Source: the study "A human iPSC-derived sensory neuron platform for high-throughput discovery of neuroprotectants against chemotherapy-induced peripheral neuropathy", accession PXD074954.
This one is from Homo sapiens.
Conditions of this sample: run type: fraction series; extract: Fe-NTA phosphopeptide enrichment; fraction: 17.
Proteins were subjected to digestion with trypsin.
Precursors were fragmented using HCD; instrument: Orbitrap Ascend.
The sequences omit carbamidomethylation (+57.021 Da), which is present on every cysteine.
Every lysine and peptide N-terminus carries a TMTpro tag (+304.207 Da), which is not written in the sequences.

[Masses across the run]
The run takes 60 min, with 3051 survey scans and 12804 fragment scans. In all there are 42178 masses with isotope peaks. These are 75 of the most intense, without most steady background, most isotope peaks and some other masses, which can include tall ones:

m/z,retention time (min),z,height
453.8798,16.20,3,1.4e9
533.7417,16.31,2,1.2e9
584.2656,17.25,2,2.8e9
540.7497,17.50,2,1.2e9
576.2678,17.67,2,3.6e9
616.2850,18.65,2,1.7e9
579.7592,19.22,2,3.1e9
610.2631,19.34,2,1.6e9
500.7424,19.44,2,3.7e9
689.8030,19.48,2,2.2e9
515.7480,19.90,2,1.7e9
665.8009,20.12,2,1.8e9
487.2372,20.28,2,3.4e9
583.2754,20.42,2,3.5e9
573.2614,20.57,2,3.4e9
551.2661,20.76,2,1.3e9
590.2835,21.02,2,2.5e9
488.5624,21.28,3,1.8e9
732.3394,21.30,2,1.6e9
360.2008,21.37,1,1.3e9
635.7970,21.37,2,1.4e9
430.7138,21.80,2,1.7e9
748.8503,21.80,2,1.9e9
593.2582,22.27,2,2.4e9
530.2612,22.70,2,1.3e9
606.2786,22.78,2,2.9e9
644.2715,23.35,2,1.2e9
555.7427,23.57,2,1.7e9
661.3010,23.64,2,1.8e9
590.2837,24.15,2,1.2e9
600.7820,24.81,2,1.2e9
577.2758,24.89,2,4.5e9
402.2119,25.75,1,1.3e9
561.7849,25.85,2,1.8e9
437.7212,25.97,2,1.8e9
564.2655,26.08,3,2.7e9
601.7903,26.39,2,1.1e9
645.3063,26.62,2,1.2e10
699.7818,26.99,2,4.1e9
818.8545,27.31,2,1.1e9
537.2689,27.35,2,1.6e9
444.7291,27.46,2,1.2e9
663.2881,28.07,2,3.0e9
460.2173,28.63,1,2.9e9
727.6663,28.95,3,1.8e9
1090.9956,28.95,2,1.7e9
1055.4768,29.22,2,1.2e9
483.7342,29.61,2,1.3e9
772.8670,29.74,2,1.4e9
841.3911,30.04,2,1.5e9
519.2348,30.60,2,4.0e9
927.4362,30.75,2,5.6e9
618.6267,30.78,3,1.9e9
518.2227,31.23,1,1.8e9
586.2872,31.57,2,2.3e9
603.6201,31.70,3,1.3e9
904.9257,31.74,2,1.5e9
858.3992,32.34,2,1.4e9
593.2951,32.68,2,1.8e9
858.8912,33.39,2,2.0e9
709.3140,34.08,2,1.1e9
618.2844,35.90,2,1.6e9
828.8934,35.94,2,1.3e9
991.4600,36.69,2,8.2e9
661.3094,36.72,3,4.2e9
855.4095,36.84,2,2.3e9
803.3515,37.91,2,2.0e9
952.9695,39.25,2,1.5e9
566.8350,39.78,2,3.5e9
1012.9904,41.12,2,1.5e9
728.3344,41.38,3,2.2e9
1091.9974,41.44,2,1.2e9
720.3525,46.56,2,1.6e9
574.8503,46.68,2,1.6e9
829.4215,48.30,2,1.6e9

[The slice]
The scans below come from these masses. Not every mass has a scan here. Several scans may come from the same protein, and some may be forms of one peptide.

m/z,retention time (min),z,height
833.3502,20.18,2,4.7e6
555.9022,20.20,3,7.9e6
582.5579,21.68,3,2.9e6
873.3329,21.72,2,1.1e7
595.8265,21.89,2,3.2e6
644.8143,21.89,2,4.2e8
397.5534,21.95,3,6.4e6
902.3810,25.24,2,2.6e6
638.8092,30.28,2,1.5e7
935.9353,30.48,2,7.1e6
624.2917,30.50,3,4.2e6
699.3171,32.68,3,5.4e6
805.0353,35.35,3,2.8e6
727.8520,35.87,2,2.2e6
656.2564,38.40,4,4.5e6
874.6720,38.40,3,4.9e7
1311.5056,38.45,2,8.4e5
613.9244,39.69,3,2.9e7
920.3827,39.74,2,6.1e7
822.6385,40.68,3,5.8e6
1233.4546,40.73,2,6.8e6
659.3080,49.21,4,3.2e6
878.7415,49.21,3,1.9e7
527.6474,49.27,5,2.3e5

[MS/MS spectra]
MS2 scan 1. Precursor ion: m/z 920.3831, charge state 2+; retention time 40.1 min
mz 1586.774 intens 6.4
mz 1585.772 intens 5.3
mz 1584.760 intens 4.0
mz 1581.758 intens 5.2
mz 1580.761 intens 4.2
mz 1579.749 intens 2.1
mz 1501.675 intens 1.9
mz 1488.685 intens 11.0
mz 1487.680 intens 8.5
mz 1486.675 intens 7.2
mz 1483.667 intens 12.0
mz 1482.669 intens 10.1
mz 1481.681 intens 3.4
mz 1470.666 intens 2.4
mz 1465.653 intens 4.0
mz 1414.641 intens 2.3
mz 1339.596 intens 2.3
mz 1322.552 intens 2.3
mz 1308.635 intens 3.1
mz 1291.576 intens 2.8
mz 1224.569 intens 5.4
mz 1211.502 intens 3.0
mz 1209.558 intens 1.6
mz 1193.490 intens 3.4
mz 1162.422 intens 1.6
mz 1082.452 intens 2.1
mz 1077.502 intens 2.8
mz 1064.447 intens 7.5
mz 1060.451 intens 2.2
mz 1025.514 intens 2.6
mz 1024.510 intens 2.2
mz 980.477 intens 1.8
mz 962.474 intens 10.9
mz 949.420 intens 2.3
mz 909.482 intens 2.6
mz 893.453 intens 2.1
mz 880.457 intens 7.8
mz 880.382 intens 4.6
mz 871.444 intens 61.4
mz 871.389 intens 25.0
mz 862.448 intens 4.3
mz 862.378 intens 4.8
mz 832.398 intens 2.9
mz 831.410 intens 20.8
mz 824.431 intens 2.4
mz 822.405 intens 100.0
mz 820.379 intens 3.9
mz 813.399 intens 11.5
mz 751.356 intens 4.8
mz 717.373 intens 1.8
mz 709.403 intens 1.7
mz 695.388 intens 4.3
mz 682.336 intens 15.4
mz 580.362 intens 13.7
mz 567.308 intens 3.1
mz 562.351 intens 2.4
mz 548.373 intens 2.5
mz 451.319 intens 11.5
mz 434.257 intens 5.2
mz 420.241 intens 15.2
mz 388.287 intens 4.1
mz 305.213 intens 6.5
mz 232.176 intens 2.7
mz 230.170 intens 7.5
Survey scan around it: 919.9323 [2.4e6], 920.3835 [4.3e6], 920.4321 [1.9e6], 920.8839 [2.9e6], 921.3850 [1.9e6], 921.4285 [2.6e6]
Ranked matches:
  DFDS[+79.9663]S[+79.9663]EDEK [0.99]
Assigned peaks:
451.32: y1
580.36: y2
695.39: y3
824.43: y4
420.24: b1
567.31: b2
682.34: b3
562.35: y2-H2O
893.45: y5-H3PO4
1060.45: y6-H3PO4
1322.55: y8-H3PO4
751.36: b4-H3PO4
1162.42: b7-H3PO4
871.39: prec-H3PO4²⁺
305.21: tag ion

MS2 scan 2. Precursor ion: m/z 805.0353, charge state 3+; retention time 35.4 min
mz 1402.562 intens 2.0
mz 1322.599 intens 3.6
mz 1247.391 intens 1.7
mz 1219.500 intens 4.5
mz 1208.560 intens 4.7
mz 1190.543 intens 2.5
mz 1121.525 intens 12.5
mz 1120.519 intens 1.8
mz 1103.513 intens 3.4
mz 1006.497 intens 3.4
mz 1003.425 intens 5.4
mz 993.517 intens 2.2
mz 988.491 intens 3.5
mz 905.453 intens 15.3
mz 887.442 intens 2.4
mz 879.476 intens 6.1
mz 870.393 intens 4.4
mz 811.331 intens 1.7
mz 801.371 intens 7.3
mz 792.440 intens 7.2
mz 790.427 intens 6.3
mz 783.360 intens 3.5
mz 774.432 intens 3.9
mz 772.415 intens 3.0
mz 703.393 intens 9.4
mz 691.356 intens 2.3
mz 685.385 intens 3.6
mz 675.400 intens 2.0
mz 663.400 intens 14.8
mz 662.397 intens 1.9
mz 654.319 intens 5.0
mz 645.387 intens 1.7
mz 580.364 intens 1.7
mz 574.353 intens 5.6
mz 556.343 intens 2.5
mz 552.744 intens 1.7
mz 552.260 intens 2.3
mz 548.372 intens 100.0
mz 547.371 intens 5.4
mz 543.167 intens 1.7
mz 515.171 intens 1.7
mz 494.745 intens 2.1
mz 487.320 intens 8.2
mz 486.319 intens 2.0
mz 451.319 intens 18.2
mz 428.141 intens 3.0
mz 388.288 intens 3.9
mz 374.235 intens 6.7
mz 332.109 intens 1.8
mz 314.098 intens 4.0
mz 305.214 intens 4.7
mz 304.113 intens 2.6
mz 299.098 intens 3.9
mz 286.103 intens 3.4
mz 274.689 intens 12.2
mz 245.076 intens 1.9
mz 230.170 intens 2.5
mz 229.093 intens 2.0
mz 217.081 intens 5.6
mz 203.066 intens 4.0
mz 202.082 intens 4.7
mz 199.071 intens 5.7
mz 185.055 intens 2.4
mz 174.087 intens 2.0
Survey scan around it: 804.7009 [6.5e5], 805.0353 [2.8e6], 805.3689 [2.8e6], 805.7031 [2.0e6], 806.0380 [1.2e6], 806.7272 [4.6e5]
Ranked matches:
  S[+79.9663]LSESDTDSNNSEDPK [0.99]
Assigned peaks:
451.32: y1
548.37: y2
274.69: y2²⁺
663.40: y3
792.44: y4
879.48: y5
993.52: y6
801.37: b4
1003.43: b6
1219.50: b8
645.39: y3-H2O
774.43: y4-H2O
487.32: b2-H3PO4
574.35: b3-H3PO4
654.32: b3-H2O
703.39: b4-H3PO4
783.36: b4-H2O
790.43: b5-H3PO4
870.39: b5-H2O
905.45: b6-H3PO4
1006.50: b7-H3PO4
1121.53: b8-H3PO4
1208.56: b9-H3PO4
1322.60: b10-H3PO4
1402.56: b10-H2O
174.09: int(SN-CO)
185.06: int(SD-H2O)
199.07: int(SE-H2O)
202.08: int(SN)
203.07: int(SD)
217.08: int(SE)
229.09: int(NN)
245.08: int(ED)
286.10: int(SES-H2O)
304.11: int(SES)
314.10: int(ESD-H2O)
332.11: int(ESD)
305.21: tag ion

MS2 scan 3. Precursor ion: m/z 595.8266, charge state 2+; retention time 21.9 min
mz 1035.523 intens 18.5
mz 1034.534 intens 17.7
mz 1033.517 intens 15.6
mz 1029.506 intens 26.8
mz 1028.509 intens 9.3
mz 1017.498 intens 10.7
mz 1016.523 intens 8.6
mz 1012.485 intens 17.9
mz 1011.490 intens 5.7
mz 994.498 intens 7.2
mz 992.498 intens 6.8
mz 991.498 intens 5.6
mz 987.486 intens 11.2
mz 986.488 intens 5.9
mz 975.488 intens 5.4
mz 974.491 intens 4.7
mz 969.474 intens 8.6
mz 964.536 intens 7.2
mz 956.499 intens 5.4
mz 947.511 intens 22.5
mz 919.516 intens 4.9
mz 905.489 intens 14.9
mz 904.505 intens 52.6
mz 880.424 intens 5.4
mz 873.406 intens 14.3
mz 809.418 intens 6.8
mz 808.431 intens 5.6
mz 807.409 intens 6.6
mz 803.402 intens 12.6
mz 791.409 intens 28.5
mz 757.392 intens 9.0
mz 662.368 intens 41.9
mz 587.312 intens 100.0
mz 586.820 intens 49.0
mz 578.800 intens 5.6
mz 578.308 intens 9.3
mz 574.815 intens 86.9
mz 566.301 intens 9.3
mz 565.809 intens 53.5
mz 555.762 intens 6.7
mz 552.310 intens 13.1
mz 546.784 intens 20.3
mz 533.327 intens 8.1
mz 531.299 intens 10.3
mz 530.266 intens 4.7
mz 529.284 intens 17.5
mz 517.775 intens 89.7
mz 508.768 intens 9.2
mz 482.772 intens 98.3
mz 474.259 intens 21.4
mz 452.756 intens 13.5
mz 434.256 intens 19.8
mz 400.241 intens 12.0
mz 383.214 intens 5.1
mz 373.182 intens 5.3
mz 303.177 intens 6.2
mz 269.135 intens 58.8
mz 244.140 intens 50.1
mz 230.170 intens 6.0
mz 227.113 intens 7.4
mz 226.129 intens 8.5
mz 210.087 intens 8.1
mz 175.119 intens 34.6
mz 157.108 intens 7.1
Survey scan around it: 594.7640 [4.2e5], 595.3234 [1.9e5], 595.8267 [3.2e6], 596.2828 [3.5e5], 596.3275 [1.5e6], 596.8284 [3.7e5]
Ranked matches: not identified

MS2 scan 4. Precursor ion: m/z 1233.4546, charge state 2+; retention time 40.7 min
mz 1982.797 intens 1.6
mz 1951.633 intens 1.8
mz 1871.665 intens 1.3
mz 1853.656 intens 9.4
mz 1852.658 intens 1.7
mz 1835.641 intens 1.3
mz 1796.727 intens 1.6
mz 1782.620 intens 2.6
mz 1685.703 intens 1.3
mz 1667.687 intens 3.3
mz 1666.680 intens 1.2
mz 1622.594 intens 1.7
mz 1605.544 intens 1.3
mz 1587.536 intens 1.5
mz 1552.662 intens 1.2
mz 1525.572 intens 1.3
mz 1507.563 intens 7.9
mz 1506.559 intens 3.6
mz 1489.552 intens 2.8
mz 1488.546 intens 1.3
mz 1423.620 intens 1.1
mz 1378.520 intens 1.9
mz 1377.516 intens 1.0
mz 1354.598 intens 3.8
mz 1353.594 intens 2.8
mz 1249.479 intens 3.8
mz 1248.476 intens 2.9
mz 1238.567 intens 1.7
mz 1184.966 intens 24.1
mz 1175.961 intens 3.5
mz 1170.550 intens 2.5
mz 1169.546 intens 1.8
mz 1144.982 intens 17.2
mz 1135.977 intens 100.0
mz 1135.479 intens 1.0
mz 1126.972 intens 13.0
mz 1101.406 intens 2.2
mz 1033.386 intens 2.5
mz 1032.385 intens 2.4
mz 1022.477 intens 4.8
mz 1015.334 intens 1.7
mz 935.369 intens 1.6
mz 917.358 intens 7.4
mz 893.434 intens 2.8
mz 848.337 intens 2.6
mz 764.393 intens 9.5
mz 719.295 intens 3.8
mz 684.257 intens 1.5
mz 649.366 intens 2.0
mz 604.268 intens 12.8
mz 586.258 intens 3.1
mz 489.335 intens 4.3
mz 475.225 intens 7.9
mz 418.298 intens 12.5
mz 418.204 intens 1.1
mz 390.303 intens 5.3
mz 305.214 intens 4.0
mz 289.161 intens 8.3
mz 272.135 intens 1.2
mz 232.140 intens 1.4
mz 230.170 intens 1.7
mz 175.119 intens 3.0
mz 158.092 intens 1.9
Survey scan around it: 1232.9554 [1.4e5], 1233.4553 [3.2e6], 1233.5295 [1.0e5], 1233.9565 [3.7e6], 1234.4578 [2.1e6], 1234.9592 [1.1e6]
Ranked matches:
  IACDEEFS[+79.9663]DS[+79.9663]EDEGEGGR [0.99]
Assigned peaks:
175.12: y1
232.14: y2
289.16: y3
418.20: y4
475.23: y5
604.27: y6
719.30: y7
848.34: y8
1015.33: y9
418.30: b1
489.34: b2
649.37: b3
764.39: b4
893.43: b5
1022.48: b6
1169.55: b7
158.09: y1-NH3
272.14: y3-NH3
586.26: y6-H2O
917.36: y9-H3PO4
1032.39: y10-H3PO4
1238.57: b8-H3PO4
1353.59: b9-H3PO4
390.30: a1
305.21: tag ion
1033.39: y10-H3PO4 13C
1170.55: b7 13C
1354.60: b9-H3PO4 13C

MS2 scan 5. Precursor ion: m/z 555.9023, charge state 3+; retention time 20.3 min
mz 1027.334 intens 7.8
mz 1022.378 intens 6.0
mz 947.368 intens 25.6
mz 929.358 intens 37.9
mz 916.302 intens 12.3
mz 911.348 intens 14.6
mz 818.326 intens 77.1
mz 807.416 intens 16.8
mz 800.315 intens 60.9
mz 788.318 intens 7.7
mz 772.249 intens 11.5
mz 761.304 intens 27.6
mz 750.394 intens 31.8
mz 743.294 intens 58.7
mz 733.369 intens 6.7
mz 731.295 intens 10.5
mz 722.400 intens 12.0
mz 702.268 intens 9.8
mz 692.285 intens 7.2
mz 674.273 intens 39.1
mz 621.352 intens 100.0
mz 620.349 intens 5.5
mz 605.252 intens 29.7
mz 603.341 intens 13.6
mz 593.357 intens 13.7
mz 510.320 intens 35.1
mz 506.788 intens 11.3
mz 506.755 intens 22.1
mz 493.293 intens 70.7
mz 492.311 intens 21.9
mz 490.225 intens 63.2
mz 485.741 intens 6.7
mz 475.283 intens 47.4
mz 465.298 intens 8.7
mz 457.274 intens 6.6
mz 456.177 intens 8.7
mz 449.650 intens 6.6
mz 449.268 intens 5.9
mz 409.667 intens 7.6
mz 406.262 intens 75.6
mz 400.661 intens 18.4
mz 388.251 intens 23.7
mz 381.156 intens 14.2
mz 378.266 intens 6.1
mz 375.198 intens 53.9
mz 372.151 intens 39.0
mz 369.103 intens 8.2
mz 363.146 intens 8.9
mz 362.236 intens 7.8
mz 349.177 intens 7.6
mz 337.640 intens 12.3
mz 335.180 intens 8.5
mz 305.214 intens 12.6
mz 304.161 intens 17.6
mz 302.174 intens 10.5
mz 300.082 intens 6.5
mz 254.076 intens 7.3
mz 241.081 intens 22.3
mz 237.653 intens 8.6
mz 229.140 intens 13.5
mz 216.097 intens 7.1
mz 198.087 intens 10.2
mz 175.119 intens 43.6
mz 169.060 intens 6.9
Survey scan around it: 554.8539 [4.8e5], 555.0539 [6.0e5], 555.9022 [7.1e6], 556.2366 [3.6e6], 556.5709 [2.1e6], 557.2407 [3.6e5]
Ranked matches:
  TSQEGSS[+79.9663]DDAER [0.90]
  TSQEGS[+79.9663]SDDAER [0.10]
Same sequence; the site is what is uncertain.
Assigned peaks for the first candidate:
175.12: y1
304.16: y2
375.20: y3
490.23: y4
605.25: y5
772.25: y6
916.30: y8
406.26: b1
493.29: b2
621.35: b3
750.39: b4
807.42: b5
674.27: y6-H3PO4
337.64: y6-H3PO4²⁺
761.30: y7-H3PO4
381.16: y7-H3PO4²⁺
818.33: y8-H3PO4
409.67: y8-H3PO4²⁺
449.65: y8-H2O²⁺
947.37: y9-H3PO4
1027.33: y9-H2O
475.28: b2-H2O
603.34: b3-H2O
733.37: b4-NH3
378.27: a1
465.30: a2
593.36: a3
722.40: a4
198.09: int(SQ-H2O)
216.10: int(SQ)
305.21: tag ion

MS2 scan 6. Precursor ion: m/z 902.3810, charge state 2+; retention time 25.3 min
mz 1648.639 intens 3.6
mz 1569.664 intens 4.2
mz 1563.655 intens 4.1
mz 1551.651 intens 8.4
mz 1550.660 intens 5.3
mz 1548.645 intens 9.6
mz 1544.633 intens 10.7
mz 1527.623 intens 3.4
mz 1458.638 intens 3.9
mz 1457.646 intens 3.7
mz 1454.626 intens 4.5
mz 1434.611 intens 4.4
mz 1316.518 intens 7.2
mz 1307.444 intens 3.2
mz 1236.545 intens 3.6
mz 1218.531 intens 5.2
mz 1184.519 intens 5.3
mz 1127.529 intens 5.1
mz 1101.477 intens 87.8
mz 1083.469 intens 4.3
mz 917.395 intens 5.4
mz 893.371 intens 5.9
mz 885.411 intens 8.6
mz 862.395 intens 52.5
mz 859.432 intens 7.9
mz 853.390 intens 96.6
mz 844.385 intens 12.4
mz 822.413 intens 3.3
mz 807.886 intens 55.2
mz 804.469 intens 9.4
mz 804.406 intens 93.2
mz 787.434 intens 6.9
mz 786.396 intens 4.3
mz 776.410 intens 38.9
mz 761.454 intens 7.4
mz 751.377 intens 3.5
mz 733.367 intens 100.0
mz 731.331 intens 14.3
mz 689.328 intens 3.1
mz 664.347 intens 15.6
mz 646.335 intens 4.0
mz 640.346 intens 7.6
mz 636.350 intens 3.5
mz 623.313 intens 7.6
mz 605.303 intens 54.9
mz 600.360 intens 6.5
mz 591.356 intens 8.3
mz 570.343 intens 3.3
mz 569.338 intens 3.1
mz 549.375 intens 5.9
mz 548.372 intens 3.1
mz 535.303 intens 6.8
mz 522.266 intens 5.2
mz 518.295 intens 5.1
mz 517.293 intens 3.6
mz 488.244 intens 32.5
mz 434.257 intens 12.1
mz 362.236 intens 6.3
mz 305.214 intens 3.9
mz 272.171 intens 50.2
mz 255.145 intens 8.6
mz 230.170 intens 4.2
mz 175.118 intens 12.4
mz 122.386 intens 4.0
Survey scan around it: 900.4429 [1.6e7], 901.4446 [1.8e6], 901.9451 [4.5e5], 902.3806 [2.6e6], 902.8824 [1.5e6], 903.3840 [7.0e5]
Ranked matches:
  GCT[+79.9663]PSGEGADSEPR [0.95]
Assigned peaks:
175.12: y1
272.17: y2
488.24: y4
731.33: y7
917.40: y9
1101.48: y11
362.24: b1
522.27: b2
1316.52: b10
255.15: y2-NH3
1083.47: y11-H2O
1184.52: y12-H3PO4
605.30: b3-H3PO4
1218.53: b10-H3PO4
1434.61: b12-H3PO4
853.39: prec-H3PO4²⁺
893.37: prec-H2O²⁺
305.21: tag ion

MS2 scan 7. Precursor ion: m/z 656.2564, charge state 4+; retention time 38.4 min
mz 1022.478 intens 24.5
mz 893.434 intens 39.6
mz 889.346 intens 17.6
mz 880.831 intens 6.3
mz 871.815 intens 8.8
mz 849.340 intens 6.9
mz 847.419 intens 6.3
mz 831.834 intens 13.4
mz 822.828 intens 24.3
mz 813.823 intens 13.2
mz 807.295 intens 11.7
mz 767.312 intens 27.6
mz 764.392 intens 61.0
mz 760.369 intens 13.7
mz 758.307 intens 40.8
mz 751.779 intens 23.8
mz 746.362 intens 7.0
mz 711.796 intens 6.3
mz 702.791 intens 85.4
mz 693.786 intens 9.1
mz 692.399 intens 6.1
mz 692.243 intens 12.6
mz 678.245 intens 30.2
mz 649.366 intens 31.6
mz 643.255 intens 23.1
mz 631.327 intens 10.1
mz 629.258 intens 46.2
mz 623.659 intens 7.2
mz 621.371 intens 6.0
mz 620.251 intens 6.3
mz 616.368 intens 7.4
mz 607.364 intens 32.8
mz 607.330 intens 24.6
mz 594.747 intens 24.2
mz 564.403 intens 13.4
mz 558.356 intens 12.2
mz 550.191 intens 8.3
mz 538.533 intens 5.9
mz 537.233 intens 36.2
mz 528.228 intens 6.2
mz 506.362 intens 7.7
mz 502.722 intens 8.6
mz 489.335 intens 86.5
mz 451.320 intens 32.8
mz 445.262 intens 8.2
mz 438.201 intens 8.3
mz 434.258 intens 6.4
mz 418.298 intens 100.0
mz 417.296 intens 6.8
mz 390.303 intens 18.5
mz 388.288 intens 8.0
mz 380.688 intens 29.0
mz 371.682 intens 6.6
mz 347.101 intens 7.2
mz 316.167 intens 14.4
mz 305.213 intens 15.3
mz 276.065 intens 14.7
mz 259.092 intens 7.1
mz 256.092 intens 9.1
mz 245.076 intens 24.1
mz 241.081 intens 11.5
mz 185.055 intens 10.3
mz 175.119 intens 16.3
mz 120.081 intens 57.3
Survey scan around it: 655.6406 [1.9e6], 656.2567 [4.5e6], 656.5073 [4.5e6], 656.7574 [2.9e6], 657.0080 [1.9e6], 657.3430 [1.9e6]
Relative to scan 4, the neutral mass is about 156.10 Da heavier. Recurring here: scan 4's b1, b2, b3, b4, b5, b6 and y1. Shifted by that mass: that scan's y3 to 445.26 (y4 here), y5 to 631.33 (y6 here), y6 to 760.37 (y7 here).
Ranked matches:
  IACDEEFS[+79.9663]DS[+79.9663]EDEGEGGRR [0.99]
Assigned peaks:
175.12: y1
445.26: y4
631.33: y6
316.17: y6²⁺
760.37: y7
380.69: y7²⁺
438.20: y8²⁺
502.72: y9²⁺
418.30: b1
489.34: b2
649.37: b3
764.39: b4
893.43: b5
1022.48: b6
371.68: y7-H2O²⁺
537.23: y10-H3PO4²⁺
594.75: y11-H3PO4²⁺
678.25: y12-H3PO4²⁺
751.78: y13-H3PO4²⁺
880.83: y15-H3PO4²⁺
390.30: a1
621.37: a3
241.08: int(EE-H2O)
245.08: int(DE)
259.09: int(EE)
276.07: int(CD)
347.10: int(ACD)
120.08: immonium F
305.21: tag ion

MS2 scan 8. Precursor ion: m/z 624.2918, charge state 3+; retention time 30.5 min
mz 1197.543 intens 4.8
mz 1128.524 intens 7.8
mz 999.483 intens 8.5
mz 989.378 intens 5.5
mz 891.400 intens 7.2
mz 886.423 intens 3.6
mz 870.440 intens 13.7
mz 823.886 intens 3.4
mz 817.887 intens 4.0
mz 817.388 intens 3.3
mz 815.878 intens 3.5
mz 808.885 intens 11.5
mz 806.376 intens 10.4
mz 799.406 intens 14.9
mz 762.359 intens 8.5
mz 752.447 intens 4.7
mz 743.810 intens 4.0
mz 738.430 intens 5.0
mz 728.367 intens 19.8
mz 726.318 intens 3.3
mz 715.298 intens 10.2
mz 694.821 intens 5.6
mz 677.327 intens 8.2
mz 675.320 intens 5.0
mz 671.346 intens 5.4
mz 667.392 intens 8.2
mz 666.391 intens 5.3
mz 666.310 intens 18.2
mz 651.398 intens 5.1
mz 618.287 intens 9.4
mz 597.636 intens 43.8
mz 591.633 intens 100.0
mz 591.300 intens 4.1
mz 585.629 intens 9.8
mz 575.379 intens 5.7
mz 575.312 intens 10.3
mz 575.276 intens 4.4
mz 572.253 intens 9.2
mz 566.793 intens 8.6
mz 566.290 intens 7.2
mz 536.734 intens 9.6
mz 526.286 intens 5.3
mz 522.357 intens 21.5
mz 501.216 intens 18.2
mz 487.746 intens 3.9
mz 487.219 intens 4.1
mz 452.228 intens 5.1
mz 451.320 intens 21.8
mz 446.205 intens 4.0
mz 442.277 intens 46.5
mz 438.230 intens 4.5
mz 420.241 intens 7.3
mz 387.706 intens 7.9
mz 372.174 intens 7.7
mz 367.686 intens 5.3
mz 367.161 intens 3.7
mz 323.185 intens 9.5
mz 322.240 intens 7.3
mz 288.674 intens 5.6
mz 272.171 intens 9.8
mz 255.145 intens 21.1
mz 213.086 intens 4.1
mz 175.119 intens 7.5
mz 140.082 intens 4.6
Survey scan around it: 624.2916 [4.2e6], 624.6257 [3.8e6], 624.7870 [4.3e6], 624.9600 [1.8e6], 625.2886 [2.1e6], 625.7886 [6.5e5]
Ranked matches:
  DRS[+79.9663]EEAAGGGDGLPR [0.99]
Assigned peaks:
175.12: y1
272.17: y2
442.28: y4
671.35: y7
728.37: y8
799.41: y9
870.44: y10
999.48: y11
1128.52: y12
726.32: y14²⁺
420.24: b1
288.67: b2²⁺
372.17: b3²⁺
501.22: b5²⁺
536.73: b6²⁺
572.25: b7²⁺
715.30: b11²⁺
743.81: b12²⁺
255.15: y2-NH3
1197.54: y13-H3PO4
677.33: y14-H3PO4²⁺
323.19: b3-H3PO4²⁺
387.71: b4-H3PO4²⁺
452.23: b5-H3PO4²⁺
487.75: b6-H3PO4²⁺
666.31: b11-H3PO4²⁺
694.82: b12-H3PO4²⁺
591.63: prec-H3PO4³⁺
618.29: prec-H2O³⁺

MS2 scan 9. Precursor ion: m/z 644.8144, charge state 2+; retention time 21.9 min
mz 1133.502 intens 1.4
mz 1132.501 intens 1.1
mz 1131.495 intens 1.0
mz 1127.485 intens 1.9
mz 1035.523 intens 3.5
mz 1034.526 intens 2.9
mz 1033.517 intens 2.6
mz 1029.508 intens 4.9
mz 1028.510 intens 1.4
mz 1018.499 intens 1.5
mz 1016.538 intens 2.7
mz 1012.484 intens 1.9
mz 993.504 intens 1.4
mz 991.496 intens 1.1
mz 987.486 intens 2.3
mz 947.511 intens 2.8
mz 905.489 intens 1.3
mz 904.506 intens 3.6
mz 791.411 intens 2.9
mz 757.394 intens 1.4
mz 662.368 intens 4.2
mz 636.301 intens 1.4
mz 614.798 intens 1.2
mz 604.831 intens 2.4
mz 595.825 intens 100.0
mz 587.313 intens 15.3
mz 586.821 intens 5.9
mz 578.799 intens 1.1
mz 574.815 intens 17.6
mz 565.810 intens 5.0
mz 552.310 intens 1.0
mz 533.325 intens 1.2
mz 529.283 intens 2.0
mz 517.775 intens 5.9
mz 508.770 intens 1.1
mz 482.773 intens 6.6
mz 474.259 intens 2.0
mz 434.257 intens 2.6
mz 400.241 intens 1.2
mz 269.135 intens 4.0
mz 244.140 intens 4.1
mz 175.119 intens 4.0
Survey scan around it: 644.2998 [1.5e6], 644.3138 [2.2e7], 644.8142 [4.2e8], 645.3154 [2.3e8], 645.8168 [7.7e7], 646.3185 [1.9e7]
Ranked matches:
  EVEERS[+79.9663]R [0.99]
Assigned peaks:
175.12: y1
434.26: b1
533.33: b2
662.37: b3
791.41: b4
947.51: b5
474.26: b5²⁺
244.14: y2-H3PO4
400.24: y3-H3PO4
529.28: y4-H3PO4
757.39: y6-H3PO4
1016.54: b6-H3PO4
508.77: b6-H3PO4²⁺
595.83: prec-H3PO4²⁺
636.30: prec-NH3²⁺

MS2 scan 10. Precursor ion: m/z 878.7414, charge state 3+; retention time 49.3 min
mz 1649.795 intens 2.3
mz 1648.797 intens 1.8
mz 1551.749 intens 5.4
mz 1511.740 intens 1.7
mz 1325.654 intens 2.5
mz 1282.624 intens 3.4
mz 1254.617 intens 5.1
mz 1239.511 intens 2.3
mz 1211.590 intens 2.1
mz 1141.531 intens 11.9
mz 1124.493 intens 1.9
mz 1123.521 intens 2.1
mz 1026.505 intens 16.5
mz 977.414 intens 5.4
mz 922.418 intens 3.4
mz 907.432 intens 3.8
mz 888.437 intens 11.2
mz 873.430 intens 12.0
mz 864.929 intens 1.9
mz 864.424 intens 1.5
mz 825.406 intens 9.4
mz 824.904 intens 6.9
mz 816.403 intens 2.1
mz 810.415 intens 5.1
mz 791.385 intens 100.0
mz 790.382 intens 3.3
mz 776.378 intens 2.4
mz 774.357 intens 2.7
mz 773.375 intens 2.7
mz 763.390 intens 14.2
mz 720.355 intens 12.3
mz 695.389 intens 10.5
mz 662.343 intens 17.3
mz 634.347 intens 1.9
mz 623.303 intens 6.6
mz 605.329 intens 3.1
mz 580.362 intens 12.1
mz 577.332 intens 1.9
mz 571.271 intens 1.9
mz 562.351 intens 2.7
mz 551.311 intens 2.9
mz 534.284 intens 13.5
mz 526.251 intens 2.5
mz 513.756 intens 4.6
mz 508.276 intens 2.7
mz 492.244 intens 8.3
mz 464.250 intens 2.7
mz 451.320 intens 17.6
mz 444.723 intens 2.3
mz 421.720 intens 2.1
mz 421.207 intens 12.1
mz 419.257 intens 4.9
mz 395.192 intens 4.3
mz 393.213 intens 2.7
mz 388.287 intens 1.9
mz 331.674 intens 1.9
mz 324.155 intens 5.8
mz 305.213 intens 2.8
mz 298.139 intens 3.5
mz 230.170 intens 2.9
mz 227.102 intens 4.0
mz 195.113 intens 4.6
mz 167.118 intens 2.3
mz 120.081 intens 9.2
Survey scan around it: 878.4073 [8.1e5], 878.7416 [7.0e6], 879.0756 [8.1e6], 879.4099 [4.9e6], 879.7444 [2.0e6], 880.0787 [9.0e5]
Ranked matches:
  NDQEPPPEALDFS[+79.9663]DDEK [0.99]
Assigned peaks:
451.32: y1
580.36: y2
695.39: y3
810.42: y4
977.41: y5
1124.49: y6
1239.51: y7
922.42: y13²⁺
419.26: b1
534.28: b2
662.34: b3
791.39: b4
888.44: b5
1211.59: b8
1282.62: b9
562.35: y2-H2O
1026.51: y6-H3PO4
513.76: y6-H3PO4²⁺
1141.53: y7-H3PO4
571.27: y7-H3PO4²⁺
1254.62: y8-H3PO4
1325.65: y9-H3PO4
1551.75: y11-H3PO4
776.38: y11-H3PO4²⁺
1648.80: y12-H3PO4
824.90: y12-H3PO4²⁺
873.43: y13-H3PO4²⁺
773.38: b4-H2O
774.36: b4-NH3
634.35: a3
763.39: a4
167.12: int(PP-CO)
195.11: int(PP)
227.10: int(EP)
298.14: int(PEA)
324.16: int(EPP)
395.19: int(PPEA)
421.21: int(EPPP)
492.24: int(PPPEA)
508.28: int(PPEAL)
526.25: int(PEALD)
605.33: int(PPPEAL)
623.30: int(PPEALD)
120.08: immonium F
305.21: tag ion
825.41: y12-H3PO4²⁺ 13C
1649.80: y12-H3PO4 13C

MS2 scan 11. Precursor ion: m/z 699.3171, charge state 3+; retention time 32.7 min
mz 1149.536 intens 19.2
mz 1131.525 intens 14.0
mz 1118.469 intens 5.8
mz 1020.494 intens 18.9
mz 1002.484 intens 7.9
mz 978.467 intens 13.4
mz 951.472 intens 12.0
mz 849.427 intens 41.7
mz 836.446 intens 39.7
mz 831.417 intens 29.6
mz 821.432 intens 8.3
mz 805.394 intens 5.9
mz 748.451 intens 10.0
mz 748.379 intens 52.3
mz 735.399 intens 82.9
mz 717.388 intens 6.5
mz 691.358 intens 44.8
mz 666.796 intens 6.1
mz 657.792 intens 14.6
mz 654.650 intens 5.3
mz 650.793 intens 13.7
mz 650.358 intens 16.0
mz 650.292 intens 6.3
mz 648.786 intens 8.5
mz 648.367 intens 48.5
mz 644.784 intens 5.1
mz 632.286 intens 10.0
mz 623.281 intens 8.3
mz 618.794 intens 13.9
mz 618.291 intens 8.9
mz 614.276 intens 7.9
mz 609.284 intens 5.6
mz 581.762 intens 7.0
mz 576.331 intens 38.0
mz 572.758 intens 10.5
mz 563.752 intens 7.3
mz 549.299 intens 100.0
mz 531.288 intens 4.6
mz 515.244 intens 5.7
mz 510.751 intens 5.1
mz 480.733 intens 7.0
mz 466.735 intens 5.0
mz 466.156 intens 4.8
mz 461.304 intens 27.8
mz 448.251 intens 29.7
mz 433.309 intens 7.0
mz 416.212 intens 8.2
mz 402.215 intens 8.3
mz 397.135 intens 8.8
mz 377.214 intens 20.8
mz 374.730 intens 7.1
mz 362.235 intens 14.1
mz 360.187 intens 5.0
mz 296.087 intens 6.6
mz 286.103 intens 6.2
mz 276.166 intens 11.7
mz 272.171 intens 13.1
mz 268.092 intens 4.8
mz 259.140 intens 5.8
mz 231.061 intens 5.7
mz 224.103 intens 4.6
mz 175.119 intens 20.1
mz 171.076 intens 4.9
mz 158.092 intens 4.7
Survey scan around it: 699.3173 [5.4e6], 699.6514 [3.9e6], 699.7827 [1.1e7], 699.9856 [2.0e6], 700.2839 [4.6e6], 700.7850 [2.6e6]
Ranked matches:
  GVDDGTES[+79.9663]DTSVTATTR [0.99]
Assigned peaks:
175.12: y1
276.17: y2
377.21: y3
448.25: y4
549.30: y5
648.37: y6
735.40: y7
836.45: y8
951.47: y9
1118.47: y10
362.24: b1
461.30: b2
576.33: b3
691.36: b4
748.38: b5
849.43: b6
978.47: b7
158.09: y1-NH3
259.14: y2-NH3
360.19: y3-NH3
531.29: y5-H2O
717.39: y7-H2O
1020.49: y10-H3PO4
510.75: y10-H3PO4²⁺
1149.54: y11-H3PO4
831.42: b6-H2O
433.31: a2
821.43: a6
231.06: int(DD)

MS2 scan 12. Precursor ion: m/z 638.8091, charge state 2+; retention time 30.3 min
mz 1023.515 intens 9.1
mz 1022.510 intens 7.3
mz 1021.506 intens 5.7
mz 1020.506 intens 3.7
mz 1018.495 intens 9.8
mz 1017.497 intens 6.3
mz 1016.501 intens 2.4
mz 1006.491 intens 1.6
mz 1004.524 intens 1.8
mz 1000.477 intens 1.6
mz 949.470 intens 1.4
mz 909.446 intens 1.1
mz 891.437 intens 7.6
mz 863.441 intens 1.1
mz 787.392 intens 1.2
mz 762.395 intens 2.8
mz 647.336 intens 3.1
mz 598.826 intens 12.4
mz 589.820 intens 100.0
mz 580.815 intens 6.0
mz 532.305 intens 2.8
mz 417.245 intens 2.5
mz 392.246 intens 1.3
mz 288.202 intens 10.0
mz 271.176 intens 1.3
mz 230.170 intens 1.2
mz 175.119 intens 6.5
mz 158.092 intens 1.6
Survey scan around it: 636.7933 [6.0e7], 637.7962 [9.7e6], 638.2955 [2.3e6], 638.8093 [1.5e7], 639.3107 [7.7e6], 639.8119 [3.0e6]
Ranked matches:
  SAS[+79.9663]TEELR [0.95]
Assigned peaks:
175.12: y1
288.20: y2
417.25: y3
647.34: y5
392.25: b1
158.09: y1-NH3
271.18: y2-NH3
787.39: y7-H3PO4
532.31: b3-H3PO4
762.40: b5-H3PO4
891.44: b6-H3PO4
1004.52: b7-H3PO4
589.82: prec-H3PO4²⁺

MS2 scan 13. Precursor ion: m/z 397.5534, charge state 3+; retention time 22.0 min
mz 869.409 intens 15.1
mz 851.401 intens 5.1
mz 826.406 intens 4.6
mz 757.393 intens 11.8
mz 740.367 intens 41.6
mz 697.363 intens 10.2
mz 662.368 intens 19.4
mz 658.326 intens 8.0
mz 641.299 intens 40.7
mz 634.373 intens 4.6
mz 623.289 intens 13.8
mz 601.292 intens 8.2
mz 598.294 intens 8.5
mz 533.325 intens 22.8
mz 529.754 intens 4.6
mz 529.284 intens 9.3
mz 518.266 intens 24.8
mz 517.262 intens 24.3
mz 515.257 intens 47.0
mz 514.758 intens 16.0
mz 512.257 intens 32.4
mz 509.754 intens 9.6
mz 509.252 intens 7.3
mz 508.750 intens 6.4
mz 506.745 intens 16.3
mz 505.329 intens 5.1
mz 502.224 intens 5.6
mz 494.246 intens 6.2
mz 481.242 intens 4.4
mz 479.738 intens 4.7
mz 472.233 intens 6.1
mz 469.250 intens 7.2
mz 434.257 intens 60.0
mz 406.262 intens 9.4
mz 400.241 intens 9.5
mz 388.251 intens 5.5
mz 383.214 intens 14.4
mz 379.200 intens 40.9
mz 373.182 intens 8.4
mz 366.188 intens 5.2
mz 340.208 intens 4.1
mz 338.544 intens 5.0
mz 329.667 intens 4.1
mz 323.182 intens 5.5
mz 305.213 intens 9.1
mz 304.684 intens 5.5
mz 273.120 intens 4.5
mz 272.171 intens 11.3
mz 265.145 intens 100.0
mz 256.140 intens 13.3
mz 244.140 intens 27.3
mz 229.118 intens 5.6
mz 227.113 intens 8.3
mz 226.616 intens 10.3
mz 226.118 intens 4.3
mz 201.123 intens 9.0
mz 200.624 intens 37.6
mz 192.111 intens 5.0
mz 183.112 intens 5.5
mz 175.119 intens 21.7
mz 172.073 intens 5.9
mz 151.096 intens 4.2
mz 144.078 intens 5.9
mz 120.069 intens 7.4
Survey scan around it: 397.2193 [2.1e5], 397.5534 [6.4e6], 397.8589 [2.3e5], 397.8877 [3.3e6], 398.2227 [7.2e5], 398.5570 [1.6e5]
Relative to scan 9, this peptide measures about 97.98 Da lighter. The peaks in common include that scan's b1, b2, b3 and y1.
Ranked matches:
  EVEERS[-18.0106]R [0.90]
Assigned peaks:
175.12: y1
244.14: y2
400.24: y3
200.62: y3²⁺
529.28: y4
265.15: y4²⁺
658.33: y5
329.67: y5²⁺
757.39: y6
379.20: y6²⁺
434.26: b1
533.33: b2
662.37: b3
227.11: y2-NH3
383.21: y3-NH3
192.11: y3-NH3²⁺
512.26: y4-NH3
256.14: y4-H2O²⁺
641.30: y5-NH3
740.37: y6-NH3
406.26: a1
505.33: a2
634.37: a3
201.12: int(VE-CO)
229.12: int(VE)
305.21: tag ion

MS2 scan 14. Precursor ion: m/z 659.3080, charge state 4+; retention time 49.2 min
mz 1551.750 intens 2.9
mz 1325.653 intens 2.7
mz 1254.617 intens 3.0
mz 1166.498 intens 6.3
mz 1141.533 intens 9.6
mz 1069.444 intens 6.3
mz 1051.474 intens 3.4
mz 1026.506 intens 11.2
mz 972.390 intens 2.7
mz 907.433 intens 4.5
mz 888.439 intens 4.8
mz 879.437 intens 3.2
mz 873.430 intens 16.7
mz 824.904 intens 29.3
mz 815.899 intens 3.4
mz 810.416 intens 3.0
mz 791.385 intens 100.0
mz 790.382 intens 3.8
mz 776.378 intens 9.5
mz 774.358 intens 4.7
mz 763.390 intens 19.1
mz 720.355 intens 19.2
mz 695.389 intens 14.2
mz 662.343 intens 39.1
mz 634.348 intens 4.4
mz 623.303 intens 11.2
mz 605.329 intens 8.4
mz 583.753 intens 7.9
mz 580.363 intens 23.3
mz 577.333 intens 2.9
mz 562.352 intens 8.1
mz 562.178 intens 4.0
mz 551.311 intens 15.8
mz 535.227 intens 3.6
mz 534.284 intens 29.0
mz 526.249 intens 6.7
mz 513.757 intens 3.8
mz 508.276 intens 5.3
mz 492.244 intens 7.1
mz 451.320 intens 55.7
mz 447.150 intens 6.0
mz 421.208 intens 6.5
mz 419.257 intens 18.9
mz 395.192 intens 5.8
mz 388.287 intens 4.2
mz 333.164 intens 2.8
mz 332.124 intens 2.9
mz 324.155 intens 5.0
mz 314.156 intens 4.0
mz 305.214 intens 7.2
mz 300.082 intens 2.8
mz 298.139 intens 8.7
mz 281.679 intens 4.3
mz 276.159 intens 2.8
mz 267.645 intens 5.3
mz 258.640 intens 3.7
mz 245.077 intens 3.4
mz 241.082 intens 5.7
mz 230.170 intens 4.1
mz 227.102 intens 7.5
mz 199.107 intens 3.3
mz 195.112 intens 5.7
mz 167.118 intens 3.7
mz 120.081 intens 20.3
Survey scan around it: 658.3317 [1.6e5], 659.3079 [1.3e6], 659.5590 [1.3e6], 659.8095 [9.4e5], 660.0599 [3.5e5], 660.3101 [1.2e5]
The same neutral mass as scan 10, at another charge and at about the same time. Shared peaks include that scan's b2, b3, b4, b5, y1, y2, y3 and y4.
Ranked matches:
  NDQEPPPEALDFS[+79.9663]DDEK [0.99]
Assigned peaks:
451.32: y1
580.36: y2
695.39: y3
810.42: y4
419.26: b1
534.28: b2
662.34: b3
791.39: b4
888.44: b5
562.35: y2-H2O
281.68: y2-H2O²⁺
879.44: y5-H3PO4
1026.51: y6-H3PO4
513.76: y6-H3PO4²⁺
1141.53: y7-H3PO4
1254.62: y8-H3PO4
1325.65: y9-H3PO4
1551.75: y11-H3PO4
776.38: y11-H3PO4²⁺
824.90: y12-H3PO4²⁺
873.43: y13-H3PO4²⁺
774.36: b4-NH3
634.35: a3
763.39: a4
167.12: int(PP-CO)
195.11: int(PP)
199.11: int(EP-CO)
227.10: int(EP)
245.08: int(DE)
298.14: int(PEA)
324.16: int(EPP)
395.19: int(PPEA)
421.21: int(EPPP)
492.24: int(PPPEA)
508.28: int(PPEAL)
526.25: int(PEALD)
605.33: int(PPPEAL)
623.30: int(PPEALD)
120.08: immonium F
305.21: tag ion

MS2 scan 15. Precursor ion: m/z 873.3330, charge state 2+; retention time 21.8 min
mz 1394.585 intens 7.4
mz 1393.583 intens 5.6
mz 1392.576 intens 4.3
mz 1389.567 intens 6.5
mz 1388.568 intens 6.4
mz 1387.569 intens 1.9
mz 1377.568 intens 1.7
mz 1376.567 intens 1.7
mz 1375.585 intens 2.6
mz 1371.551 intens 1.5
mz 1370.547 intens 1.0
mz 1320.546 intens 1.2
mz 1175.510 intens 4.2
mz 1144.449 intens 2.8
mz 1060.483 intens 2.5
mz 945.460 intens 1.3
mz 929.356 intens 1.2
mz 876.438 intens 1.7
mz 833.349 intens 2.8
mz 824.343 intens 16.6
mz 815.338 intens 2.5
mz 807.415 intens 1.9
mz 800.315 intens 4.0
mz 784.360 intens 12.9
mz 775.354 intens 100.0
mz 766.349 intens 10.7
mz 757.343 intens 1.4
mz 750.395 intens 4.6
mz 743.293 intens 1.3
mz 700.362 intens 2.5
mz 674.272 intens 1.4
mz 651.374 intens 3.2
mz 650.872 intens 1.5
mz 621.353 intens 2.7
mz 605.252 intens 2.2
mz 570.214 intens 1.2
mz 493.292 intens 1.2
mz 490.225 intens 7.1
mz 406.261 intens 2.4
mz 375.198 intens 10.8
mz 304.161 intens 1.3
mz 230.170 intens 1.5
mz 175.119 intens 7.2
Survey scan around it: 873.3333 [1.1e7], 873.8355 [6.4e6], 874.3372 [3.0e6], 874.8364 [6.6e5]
Against scan 5, the neutral mass is about 79.97 Da heavier. Recurring here: that scan's b3, b4, b5, y1, y2, y3, y4 and y5.
Ranked matches:
  TSQEGS[+79.9663]S[+79.9663]DDAER [0.99]
Assigned peaks:
175.12: y1
304.16: y2
375.20: y3
490.23: y4
605.25: y5
406.26: b1
493.29: b2
621.35: b3
750.40: b4
807.42: b5
674.27: y6-H3PO4
876.44: b6-H3PO4
824.34: prec-H3PO4²⁺

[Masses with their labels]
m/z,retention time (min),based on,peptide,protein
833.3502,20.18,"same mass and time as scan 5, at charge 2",TSQEGSS[+79.9663]DDAER (site uncertain),ATRX
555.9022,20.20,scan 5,TSQEGSS[+79.9663]DDAER (site uncertain),ATRX
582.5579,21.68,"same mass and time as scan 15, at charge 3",TSQEGS[+79.9663]S[+79.9663]DDAER,ATRX
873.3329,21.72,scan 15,TSQEGS[+79.9663]S[+79.9663]DDAER,ATRX
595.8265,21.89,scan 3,not assigned,-
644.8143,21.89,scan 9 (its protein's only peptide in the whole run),EVEERS[+79.9663]R,TNIK (or a close relative) (rests on one peptide)
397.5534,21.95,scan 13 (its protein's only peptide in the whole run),EVEERS[-18.0106]R,TNIK (or a close relative) (rests on one peptide)
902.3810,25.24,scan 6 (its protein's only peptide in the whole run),GCT[+79.9663]PSGEGADSEPR,GPKOW (rests on one peptide)
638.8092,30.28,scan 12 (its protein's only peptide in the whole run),SAS[+79.9663]TEELR,KANK1 (rests on one peptide)
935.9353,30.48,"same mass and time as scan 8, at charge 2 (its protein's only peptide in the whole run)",DRS[+79.9663]EEAAGGGDGLPR,ADCY2 (rests on one peptide)
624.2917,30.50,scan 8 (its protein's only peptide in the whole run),DRS[+79.9663]EEAAGGGDGLPR,ADCY2 (rests on one peptide)
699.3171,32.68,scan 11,GVDDGTES[+79.9663]DTSVTATTR,KMT2A
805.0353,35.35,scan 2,S[+79.9663]LSESDTDSNNSEDPK,SNCAIP
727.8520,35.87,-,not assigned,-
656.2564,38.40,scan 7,IACDEEFS[+79.9663]DS[+79.9663]EDEGEGGRR,HDAC2
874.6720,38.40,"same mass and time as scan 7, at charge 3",IACDEEFS[+79.9663]DS[+79.9663]EDEGEGGRR,HDAC2
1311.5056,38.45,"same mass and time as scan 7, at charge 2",IACDEEFS[+79.9663]DS[+79.9663]EDEGEGGRR,HDAC2
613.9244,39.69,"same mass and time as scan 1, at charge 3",DFDS[+79.9663]S[+79.9663]EDEK,ATRX
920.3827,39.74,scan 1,DFDS[+79.9663]S[+79.9663]EDEK,ATRX
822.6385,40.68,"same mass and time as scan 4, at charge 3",IACDEEFS[+79.9663]DS[+79.9663]EDEGEGGR,HDAC2
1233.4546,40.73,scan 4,IACDEEFS[+79.9663]DS[+79.9663]EDEGEGGR,HDAC2
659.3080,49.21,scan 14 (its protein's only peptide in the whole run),NDQEPPPEALDFS[+79.9663]DDEK,NAF1 (rests on one peptide)
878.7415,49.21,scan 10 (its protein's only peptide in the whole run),NDQEPPPEALDFS[+79.9663]DDEK,NAF1 (rests on one peptide)
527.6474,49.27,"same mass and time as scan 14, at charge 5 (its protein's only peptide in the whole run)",NDQEPPPEALDFS[+79.9663]DDEK,NAF1 (rests on one peptide)

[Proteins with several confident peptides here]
- Scans 1, 5 and 15: 2 peptides of Transcriptional regulator ATRX (ATRX, P46100). These scans cover residues 846-854 and 870-881 of its 2492 residues.
- Scans 4 and 7: 2 peptides of Histone deacetylase 2 (HDAC2, Q92769). These scans cover residues 415-433 of its 488 residues.